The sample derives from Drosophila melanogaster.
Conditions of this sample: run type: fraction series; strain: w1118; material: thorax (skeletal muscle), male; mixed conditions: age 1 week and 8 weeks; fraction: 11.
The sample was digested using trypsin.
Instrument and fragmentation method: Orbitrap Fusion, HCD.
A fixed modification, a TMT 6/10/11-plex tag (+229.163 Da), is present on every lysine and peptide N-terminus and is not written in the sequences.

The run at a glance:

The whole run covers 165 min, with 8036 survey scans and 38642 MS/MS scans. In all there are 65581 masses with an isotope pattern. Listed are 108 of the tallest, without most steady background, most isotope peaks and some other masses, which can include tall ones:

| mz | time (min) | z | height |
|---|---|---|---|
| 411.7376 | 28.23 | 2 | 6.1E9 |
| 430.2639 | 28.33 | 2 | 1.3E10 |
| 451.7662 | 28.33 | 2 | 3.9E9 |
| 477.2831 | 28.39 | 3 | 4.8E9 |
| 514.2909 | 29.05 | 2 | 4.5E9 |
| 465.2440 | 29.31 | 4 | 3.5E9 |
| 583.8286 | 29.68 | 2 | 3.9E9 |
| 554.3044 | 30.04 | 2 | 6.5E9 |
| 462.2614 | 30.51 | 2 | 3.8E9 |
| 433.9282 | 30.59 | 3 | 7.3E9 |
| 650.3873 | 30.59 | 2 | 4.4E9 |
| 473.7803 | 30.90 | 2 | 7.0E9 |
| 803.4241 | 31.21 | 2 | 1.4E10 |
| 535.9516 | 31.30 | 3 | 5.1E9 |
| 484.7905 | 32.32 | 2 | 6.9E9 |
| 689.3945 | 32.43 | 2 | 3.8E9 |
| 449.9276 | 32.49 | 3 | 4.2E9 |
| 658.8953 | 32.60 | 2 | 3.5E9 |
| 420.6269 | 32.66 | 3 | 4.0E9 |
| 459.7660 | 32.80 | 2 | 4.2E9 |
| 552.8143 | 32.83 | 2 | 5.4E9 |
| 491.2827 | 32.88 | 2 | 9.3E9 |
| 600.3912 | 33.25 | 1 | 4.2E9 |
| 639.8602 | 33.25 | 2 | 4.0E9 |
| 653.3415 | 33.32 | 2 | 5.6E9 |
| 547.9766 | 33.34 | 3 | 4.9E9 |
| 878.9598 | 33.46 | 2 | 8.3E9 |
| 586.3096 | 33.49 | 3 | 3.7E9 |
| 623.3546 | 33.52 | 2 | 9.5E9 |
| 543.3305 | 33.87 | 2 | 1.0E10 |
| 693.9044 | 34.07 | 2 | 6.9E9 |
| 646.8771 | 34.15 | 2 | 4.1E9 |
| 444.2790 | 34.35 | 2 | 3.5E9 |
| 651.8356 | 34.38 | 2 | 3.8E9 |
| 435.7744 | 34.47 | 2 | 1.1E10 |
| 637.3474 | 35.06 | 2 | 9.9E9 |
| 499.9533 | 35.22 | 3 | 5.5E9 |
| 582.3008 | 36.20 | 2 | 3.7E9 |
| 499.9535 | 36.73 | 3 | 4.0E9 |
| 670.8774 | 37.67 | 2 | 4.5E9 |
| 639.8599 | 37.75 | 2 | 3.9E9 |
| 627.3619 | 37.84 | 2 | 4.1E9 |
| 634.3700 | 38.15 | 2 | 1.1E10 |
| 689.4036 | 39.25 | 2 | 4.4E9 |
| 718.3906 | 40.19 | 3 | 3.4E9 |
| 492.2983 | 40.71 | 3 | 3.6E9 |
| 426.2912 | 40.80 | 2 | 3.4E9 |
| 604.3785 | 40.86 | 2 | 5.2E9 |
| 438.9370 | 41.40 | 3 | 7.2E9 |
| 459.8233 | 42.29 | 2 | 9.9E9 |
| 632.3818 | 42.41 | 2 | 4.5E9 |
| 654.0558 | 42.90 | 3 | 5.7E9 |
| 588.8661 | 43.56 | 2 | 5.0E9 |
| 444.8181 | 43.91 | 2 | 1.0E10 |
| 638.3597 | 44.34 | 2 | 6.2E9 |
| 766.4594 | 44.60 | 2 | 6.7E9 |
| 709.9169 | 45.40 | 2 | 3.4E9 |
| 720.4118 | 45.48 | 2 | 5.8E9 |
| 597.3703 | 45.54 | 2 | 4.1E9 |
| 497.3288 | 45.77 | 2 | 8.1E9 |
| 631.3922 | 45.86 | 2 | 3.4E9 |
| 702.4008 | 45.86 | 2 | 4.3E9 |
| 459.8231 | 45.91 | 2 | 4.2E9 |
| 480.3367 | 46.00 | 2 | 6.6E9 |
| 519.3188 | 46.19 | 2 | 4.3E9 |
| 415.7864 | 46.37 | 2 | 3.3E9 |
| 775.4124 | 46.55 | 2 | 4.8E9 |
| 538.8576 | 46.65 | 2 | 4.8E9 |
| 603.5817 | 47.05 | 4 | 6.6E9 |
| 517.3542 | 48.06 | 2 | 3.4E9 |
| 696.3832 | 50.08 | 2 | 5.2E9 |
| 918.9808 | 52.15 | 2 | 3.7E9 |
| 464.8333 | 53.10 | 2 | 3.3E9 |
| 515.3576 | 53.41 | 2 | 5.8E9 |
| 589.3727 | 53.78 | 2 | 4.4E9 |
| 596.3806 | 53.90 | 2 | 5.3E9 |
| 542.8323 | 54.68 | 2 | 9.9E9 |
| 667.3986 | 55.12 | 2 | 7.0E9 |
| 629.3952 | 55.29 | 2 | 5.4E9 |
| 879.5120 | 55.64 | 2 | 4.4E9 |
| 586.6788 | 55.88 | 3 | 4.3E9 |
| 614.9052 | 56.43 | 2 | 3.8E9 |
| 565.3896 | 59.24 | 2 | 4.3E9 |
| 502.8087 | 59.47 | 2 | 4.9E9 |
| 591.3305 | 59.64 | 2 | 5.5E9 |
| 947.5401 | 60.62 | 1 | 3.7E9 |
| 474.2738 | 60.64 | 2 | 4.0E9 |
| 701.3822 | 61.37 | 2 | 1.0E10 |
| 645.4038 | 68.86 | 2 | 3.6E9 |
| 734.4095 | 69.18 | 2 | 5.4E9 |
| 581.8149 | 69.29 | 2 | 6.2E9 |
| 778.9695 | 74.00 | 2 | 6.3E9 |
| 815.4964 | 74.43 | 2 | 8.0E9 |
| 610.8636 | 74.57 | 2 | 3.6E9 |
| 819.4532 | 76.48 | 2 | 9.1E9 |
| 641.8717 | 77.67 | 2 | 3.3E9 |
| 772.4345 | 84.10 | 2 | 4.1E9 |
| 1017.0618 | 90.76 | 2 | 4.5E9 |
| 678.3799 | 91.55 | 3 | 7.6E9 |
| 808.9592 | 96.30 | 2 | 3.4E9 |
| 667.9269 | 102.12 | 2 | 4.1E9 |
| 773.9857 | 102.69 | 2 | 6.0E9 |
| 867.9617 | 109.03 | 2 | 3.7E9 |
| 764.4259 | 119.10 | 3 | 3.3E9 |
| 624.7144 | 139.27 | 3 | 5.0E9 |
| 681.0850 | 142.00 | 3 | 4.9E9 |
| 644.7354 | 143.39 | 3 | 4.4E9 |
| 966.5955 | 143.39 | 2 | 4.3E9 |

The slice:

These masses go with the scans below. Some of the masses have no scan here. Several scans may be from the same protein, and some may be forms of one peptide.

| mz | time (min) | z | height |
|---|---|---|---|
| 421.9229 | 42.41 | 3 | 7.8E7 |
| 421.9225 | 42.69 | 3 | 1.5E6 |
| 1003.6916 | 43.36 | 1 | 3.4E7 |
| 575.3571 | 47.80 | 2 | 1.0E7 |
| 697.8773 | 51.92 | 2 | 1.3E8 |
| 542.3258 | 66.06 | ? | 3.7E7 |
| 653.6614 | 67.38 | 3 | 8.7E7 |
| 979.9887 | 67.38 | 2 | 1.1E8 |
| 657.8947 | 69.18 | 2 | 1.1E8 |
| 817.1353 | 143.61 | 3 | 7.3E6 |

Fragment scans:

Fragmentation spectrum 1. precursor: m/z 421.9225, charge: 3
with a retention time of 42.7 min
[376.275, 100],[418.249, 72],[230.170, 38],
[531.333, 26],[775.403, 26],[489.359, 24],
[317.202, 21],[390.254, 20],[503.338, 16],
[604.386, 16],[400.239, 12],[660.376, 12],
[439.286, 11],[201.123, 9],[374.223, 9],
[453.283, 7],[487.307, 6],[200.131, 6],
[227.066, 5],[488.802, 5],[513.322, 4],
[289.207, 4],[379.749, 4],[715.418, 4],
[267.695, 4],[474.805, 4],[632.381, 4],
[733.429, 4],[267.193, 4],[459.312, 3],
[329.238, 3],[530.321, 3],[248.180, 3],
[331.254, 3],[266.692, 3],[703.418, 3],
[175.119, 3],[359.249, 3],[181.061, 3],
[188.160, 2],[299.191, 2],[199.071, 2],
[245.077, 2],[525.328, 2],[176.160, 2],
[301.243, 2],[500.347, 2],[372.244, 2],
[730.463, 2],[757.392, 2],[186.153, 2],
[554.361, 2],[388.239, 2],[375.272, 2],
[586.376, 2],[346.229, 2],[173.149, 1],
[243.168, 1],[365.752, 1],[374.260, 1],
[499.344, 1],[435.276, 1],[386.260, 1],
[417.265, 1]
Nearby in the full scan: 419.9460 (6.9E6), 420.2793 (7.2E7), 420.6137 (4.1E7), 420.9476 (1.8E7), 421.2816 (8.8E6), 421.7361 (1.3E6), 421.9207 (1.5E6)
Assigned peaks: {"376.275": "y1+ +K", "489.359": "y2+ +I", "604.386": "y3+ +D", "733.429": "y4+ +E", "317.202": "b1+ +S", "418.249": "b2+ +T", "531.333": "b3+ +I", "660.376": "b4+ +E", "775.403": "b5+ +D", "359.249": "y1-NH3+", "586.376": "y3-H2O+", "715.418": "y4-H2O+", "400.239": "b2-H2O+", "513.322": "b3-H2O+", "757.392": "b5-H2O+", "289.207": "a1+", "390.254": "a2+", "503.338": "a3+", "632.381": "parent++", "227.066": "internal ED-H2O", "245.077": "internal ED", "230.170": "whole tag"}
First choice: STIEDIK (0.50) / STLEDIK (0.50)
Leucine and isoleucine cannot be told apart here.

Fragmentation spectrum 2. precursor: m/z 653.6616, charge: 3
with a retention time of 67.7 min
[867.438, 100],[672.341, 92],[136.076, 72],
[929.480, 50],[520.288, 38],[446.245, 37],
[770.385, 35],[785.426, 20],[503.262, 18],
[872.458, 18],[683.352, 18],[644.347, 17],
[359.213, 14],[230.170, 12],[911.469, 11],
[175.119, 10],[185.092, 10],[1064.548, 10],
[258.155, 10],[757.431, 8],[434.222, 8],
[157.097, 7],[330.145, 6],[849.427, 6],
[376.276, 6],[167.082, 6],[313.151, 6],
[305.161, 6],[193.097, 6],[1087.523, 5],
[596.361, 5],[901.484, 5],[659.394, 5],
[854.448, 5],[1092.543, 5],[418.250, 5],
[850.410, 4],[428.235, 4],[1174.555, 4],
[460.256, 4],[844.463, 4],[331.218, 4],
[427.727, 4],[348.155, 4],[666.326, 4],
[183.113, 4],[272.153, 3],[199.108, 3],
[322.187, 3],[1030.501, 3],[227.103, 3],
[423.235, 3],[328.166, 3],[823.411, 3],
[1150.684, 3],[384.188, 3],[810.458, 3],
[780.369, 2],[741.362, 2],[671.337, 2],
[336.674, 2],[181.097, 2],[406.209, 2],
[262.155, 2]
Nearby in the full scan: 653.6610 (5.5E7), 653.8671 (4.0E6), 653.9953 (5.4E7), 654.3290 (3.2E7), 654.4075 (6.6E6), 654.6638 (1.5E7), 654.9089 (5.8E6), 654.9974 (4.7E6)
Assigned peaks: {"175.119": "y1+ +R", "322.187": "y2+ +F", "423.235": "y3+ +T", "520.288": "y4+ +P", "683.352": "y5+ +Y", "770.385": "y6+ +S", "867.438": "y7+ +P", "434.222": "y7++", "1030.501": "y8+ +Y", "1087.523": "y9+ +G", "1174.555": "y10+ +S", "359.213": "b1+ +E", "446.245": "b2+ +S", "672.341": "b4+ +PE", "785.426": "b5+ +L", "872.458": "b6+ +S", "929.480": "b7+ +G", "1092.543": "b8+ +Y", "305.161": "y2-NH3+", "406.209": "y3-NH3+", "503.262": "y4-NH3+", "666.326": "y5-NH3+", "849.427": "y7-H2O+", "850.410": "y7-NH3+", "428.235": "b2-H2O+", "854.448": "b6-H2O+", "911.469": "b7-H2O+", "331.218": "a1+", "418.250": "a2+", "644.347": "a4+", "757.431": "a5+", "844.463": "a6+", "901.484": "a7+", "1064.548": "a8+", "157.097": "internal SP-CO", "167.082": "internal SP-H2O", "181.097": "internal PT-H2O", "185.092": "internal SP", "199.108": "internal PT", "227.103": "internal PE", "330.145": "internal YPS-H2O", "348.155": "internal YPS", "136.076": "imm. Y", "230.170": "whole tag"}
First choice: ESPELSGYPSYPTFR (0.99)

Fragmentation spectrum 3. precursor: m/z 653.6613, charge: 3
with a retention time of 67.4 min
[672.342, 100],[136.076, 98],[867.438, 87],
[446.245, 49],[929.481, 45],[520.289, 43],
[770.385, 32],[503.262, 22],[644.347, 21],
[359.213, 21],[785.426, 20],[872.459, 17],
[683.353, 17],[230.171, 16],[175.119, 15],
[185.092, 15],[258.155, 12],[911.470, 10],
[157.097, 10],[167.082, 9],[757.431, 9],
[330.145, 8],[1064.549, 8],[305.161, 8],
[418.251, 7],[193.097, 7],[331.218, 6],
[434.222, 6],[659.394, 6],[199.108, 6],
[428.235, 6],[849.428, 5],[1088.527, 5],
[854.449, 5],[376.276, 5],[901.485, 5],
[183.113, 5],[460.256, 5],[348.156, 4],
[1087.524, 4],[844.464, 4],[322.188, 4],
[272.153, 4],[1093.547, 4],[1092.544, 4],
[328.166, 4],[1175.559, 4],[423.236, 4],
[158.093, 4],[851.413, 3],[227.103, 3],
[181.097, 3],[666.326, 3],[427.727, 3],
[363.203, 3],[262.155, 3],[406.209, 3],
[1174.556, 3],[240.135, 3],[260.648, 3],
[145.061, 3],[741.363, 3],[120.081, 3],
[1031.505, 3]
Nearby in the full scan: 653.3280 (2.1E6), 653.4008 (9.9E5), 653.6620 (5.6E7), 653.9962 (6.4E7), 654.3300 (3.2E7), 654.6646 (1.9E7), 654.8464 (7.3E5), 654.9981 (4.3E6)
Same precursor as scan 2 and at about the same time. The peaks in common include scan 2's y3+, y4+, y5+, y6+, y7+, y7++, y9+ and y10+.
Assigned peaks: {"175.119": "y1+ +R", "322.188": "y2+ +F", "423.236": "y3+ +T", "520.289": "y4+ +P", "260.648": "y4++", "683.353": "y5+ +Y", "770.385": "y6+ +S", "867.438": "y7+ +P", "434.222": "y7++", "1087.524": "y9+ +GY", "1174.556": "y10+ +S", "359.213": "b1+ +E", "446.245": "b2+ +S", "672.342": "b4+ +PE", "785.426": "b5+ +L", "872.459": "b6+ +S", "929.481": "b7+ +G", "1092.544": "b8+ +Y", "158.093": "y1-NH3+", "305.161": "y2-NH3+", "406.209": "y3-NH3+", "503.262": "y4-NH3+", "666.326": "y5-NH3+", "849.428": "y7-H2O+", "428.235": "b2-H2O+", "854.449": "b6-H2O+", "911.470": "b7-H2O+", "331.218": "a1+", "418.251": "a2+", "644.347": "a4+", "757.431": "a5+", "844.464": "a6+", "901.485": "a7+", "1064.549": "a8+", "145.061": "internal SG", "157.097": "internal SP-CO", "167.082": "internal SP-H2O", "181.097": "internal PT-H2O", "185.092": "internal SP", "199.108": "internal PT", "227.103": "internal PE", "330.145": "internal YPS-H2O", "348.156": "internal YPS", "120.081": "imm. F", "136.076": "imm. Y", "230.171": "whole tag", "1088.527": "y9+ 13C", "1093.547": "b8+ 13C", "1175.559": "y10+ 13C"}
First choice: ESPELSGYPSYPTFR (0.99)

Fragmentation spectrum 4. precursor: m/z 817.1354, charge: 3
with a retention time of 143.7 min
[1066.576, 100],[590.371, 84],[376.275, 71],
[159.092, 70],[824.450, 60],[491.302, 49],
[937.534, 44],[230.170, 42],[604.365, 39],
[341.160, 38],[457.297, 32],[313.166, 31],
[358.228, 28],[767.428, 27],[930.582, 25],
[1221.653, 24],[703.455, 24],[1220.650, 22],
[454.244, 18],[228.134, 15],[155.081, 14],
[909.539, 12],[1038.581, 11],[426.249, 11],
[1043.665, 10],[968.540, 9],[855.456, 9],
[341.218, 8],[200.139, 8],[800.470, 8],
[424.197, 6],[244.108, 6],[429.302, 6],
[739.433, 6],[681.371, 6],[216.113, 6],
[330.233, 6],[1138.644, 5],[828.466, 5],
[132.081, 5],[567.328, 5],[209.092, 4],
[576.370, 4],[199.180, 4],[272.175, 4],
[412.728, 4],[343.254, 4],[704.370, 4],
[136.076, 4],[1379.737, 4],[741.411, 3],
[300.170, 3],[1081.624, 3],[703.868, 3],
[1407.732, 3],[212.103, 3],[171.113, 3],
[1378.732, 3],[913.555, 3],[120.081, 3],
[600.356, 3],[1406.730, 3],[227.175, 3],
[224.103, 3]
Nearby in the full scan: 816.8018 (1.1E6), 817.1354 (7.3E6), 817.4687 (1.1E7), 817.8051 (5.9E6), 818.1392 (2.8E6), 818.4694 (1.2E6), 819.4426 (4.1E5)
Assigned peaks: {"376.275": "y1+ +K", "491.302": "y2+ +D", "590.371": "y3+ +V", "703.455": "y4+ +I", "930.582": "y6+ +IN", "1043.665": "y7+ +L", "358.228": "b1+ +Q", "457.297": "b2+ +V", "604.365": "b3+ +F", "767.428": "b4+ +Y", "824.450": "b5+ +G", "937.534": "b6+ +L", "1066.576": "b7+ +E", "1220.650": "b9+ +PG", "1406.730": "b10+ +W", "800.470": "y5-NH3+", "913.555": "y6-NH3+", "330.233": "a1+", "429.302": "a2+", "576.370": "a3+", "739.433": "a4+", "909.539": "a6+", "1038.581": "a7+", "1378.732": "a10+", "155.081": "internal PG", "171.113": "internal GL", "199.180": "internal LI-CO", "200.139": "internal IN-CO", "216.113": "internal GW-CO", "227.175": "internal LI", "228.134": "internal IN", "244.108": "internal GW", "272.175": "internal WL-CO", "300.170": "internal WL", "341.160": "internal PGW", "341.218": "internal LIN", "454.244": "internal PGWL", "567.328": "internal PGWLI", "681.371": "internal PGWLIN", "120.081": "imm. F", "136.076": "imm. Y", "159.092": "imm. W", "230.170": "whole tag", "1221.653": "b9+ 13C", "1379.737": "a10+ 13C", "1407.732": "b10+ 13C"}
First choice: QVFYGLEPGWLINIVDK (0.99)

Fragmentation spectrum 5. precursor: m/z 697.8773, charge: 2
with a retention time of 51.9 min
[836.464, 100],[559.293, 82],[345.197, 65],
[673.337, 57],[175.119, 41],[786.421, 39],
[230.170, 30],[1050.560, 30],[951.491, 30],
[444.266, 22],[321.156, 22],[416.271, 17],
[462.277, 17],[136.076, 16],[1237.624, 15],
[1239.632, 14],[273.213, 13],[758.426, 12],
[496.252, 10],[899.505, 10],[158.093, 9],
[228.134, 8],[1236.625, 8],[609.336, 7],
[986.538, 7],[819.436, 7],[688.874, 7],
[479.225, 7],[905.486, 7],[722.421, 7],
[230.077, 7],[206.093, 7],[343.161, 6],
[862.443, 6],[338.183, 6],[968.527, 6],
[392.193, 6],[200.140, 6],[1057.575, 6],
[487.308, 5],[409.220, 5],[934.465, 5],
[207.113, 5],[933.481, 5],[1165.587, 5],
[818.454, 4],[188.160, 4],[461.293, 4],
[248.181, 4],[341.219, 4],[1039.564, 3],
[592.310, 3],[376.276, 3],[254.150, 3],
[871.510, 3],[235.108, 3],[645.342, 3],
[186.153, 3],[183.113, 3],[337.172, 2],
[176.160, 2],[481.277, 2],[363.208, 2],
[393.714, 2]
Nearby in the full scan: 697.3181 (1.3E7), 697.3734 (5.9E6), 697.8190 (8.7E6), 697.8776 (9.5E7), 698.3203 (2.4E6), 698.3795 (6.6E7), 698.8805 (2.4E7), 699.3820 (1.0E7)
Assigned peaks: {"175.119": "y1+ +R", "338.183": "y2+ +Y", "409.220": "y3+ +A", "496.252": "y4+ +S", "609.336": "y5+ +I", "722.421": "y6+ +I", "836.464": "y7+ +N", "951.491": "y8+ +D", "1050.560": "y9+ +V", "345.197": "b1+ +D", "444.266": "b2+ +V", "559.293": "b3+ +D", "673.337": "b4+ +N", "786.421": "b5+ +I", "899.505": "b6+ +I", "986.538": "b7+ +S", "1057.575": "b8+ +A", "158.093": "y1-NH3+", "321.156": "y2-NH3+", "392.193": "y3-NH3+", "479.225": "y4-NH3+", "592.310": "y5-NH3+", "818.454": "y7-H2O+", "819.436": "y7-NH3+", "933.481": "y8-H2O+", "934.465": "y8-NH3+", "968.527": "b7-H2O+", "1039.564": "b8-H2O+", "416.271": "a2+", "645.342": "a4+", "758.426": "a5+", "871.510": "a6+", "688.874": "parent-H2O++", "200.140": "internal NI-CO", "207.113": "internal AY-CO", "228.134": "internal NI", "230.077": "internal DN", "235.108": "internal AY", "341.219": "internal NII", "343.161": "internal DNI", "136.076": "imm. Y", "230.170": "whole tag"}
First choice: DVDNIISAYR (0.99)

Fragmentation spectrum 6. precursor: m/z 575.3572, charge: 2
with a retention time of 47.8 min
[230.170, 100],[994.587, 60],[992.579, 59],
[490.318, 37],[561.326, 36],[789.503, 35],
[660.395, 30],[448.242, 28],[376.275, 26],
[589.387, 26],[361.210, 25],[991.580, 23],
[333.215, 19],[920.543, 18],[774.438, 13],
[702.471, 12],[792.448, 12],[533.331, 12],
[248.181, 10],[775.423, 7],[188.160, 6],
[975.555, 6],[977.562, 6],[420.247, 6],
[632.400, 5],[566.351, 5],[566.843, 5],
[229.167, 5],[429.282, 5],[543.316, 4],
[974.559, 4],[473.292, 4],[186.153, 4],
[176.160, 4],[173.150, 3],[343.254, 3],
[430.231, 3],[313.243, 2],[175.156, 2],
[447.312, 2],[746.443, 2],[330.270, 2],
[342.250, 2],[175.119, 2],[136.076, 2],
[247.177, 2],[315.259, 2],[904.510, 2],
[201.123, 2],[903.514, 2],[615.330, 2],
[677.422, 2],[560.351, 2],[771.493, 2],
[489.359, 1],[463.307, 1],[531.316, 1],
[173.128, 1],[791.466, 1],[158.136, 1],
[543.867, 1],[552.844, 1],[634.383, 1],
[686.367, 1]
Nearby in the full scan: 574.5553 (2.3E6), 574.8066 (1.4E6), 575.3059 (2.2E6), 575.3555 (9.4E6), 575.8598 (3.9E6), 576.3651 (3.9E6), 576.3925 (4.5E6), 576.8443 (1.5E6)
Assigned peaks: {"376.275": "y1+ +K", "447.312": "y2+ +A", "589.387": "y4+ +AA", "702.471": "y5+ +I", "448.242": "b2+ +M[+15.9949]A", "561.326": "b3+ +I", "774.438": "b6+ +AAA", "430.231": "b2-H2O+", "543.316": "b3-H2O+", "420.247": "a2+", "533.331": "a3+", "746.443": "a6+", "566.351": "parent-H2O++", "566.843": "parent-NH3++", "230.170": "whole tag"}
First choice: M[+15.9949]AIAAAK (0.90)

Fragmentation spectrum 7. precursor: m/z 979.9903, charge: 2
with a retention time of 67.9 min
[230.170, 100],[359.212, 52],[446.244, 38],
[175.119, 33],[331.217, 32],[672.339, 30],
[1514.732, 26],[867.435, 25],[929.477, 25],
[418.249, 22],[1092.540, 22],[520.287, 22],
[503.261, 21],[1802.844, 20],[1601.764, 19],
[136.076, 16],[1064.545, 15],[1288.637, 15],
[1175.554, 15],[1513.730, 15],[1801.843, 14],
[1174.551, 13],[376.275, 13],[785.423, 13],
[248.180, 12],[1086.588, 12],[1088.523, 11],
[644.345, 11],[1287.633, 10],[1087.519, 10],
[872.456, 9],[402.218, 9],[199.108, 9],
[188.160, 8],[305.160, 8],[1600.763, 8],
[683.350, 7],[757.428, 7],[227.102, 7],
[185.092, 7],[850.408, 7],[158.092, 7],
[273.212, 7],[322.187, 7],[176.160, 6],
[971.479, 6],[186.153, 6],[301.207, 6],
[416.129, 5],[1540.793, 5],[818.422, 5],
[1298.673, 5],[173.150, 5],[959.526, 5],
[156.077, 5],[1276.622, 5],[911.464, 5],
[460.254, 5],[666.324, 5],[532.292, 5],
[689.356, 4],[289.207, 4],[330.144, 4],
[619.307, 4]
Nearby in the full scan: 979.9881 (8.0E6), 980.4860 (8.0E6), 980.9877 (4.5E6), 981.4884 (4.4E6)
The same neutral mass as scan 2, in a different charge state and at about the same time. Recurring here: that scan's b8+, y1+, y2+, y4+, y5+, y7+, y9+ and y10+.
Assigned peaks: {"175.119": "y1+ +R", "322.187": "y2+ +F", "520.287": "y4+ +PT", "683.350": "y5+ +Y", "867.435": "y7+ +PS", "1087.519": "y9+ +GY", "1174.551": "y10+ +S", "1287.633": "y11+ +L", "1513.730": "y13+ +PE", "1600.763": "y14+ +S", "359.212": "b1+ +E", "446.244": "b2+ +S", "672.339": "b4+ +PE", "785.423": "b5+ +L", "872.456": "b6+ +S", "929.477": "b7+ +G", "1092.540": "b8+ +Y", "1276.622": "b10+ +PS", "158.092": "y1-NH3+", "305.160": "y2-NH3+", "503.261": "y4-NH3+", "666.324": "y5-NH3+", "850.408": "y7-NH3+", "911.464": "b7-H2O+", "331.217": "a1+", "418.249": "a2+", "644.345": "a4+", "757.428": "a5+", "1064.545": "a8+", "971.479": "parent-NH3++", "185.092": "internal SP", "199.108": "internal PT", "227.102": "internal PE", "136.076": "imm. Y", "230.170": "whole tag", "1088.523": "y9+ 13C", "1175.554": "y10+ 13C", "1288.637": "y11+ 13C", "1514.732": "y13+ 13C"}
First choice: ESPELSGYPSYPTFR (0.99)

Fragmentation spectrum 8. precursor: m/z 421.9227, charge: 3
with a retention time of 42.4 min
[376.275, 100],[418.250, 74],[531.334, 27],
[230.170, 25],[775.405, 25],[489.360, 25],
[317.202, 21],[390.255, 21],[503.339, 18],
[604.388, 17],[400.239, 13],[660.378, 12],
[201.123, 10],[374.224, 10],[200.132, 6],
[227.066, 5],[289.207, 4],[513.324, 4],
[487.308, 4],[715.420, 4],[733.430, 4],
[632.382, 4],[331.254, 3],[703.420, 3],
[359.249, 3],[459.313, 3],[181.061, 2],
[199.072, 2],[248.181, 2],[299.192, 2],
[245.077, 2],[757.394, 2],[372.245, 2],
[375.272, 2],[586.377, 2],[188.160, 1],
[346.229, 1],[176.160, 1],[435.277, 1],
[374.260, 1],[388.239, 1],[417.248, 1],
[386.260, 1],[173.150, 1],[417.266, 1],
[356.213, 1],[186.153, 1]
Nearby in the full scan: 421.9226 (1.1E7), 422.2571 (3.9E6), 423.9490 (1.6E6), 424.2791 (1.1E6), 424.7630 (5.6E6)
Assigned peaks: {"376.275": "y1+ +K", "489.360": "y2+ +I", "604.388": "y3+ +D", "733.430": "y4+ +E", "317.202": "b1+ +S", "418.250": "b2+ +T", "531.334": "b3+ +I", "660.378": "b4+ +E", "775.405": "b5+ +D", "359.249": "y1-NH3+", "586.377": "y3-H2O+", "715.420": "y4-H2O+", "400.239": "b2-H2O+", "513.324": "b3-H2O+", "757.394": "b5-H2O+", "289.207": "a1+", "390.255": "a2+", "503.339": "a3+", "632.382": "parent++", "227.066": "internal ED-H2O", "245.077": "internal ED", "230.170": "whole tag"}
First choice: STIEDIK (0.50) / STLEDIK (0.50)
Leucine and isoleucine cannot be told apart here.

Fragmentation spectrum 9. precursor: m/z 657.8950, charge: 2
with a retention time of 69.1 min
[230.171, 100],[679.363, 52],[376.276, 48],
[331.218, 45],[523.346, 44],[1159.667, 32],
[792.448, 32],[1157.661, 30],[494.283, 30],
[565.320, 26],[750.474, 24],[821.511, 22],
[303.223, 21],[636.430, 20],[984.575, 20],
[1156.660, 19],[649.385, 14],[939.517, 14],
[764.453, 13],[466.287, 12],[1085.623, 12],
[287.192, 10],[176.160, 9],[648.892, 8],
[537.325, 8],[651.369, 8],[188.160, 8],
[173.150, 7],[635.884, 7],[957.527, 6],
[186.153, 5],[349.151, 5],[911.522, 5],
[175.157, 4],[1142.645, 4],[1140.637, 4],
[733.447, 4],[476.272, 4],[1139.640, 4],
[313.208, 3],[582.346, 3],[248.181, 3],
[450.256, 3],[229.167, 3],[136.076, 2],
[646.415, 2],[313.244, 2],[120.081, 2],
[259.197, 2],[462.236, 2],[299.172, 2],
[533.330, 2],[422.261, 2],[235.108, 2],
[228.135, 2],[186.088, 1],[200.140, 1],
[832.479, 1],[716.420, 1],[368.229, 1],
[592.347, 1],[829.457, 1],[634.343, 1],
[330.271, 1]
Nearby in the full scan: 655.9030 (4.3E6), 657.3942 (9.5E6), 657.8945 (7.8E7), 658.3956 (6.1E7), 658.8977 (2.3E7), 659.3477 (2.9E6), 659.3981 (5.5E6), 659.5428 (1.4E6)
Assigned peaks: {"376.276": "y1+ +K", "523.346": "y2+ +F", "636.430": "y3+ +L", "750.474": "y4+ +N", "821.511": "y5+ +A", "984.575": "y6+ +Y", "331.218": "b1+ +T", "494.283": "b2+ +Y", "565.320": "b3+ +A", "679.363": "b4+ +N", "792.448": "b5+ +L", "939.517": "b6+ +F", "733.447": "y4-NH3+", "476.272": "b2-H2O+", "303.223": "a1+", "466.287": "a2+", "537.325": "a3+", "651.369": "a4+", "764.453": "a5+", "911.522": "a6+", "648.892": "parent-H2O++", "649.385": "parent-NH3++", "186.088": "internal AN", "200.140": "internal NL-CO", "228.135": "internal NL", "235.108": "internal YA", "299.172": "internal ANL", "349.151": "internal YAN", "462.236": "internal YANL", "120.081": "imm. F", "136.076": "imm. Y", "230.171": "whole tag"}
First choice: TYANLFK (0.99)

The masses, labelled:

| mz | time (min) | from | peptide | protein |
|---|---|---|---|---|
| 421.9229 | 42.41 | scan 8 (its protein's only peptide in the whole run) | STIEDIK (I or L uncertain) | Uncharacterized protein (B7Z095) (rests on one peptide) |
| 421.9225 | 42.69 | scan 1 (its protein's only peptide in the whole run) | STIEDIK (I or L uncertain) | Uncharacterized protein (B7Z095) (rests on one peptide) |
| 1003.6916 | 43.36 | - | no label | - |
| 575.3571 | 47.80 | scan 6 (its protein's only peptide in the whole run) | M[+15.9949]AIAAAK | HDC01136 (Q6IHT1) (rests on one peptide) |
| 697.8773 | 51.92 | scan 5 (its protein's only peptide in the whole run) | DVDNIISAYR | Pdha1 (rests on one peptide) |
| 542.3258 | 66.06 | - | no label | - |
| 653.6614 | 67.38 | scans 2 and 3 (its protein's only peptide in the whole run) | ESPELSGYPSYPTFR | RH45234p (Q8SY78) (rests on one peptide) |
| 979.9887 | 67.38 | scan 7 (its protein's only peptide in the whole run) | ESPELSGYPSYPTFR | RH45234p (Q8SY78) (rests on one peptide) |
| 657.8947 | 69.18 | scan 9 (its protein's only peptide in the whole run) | TYANLFK | rin (rests on one peptide) |
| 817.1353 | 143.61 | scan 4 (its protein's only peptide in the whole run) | QVFYGLEPGWLINIVDK | mRpL15 (rests on one peptide) |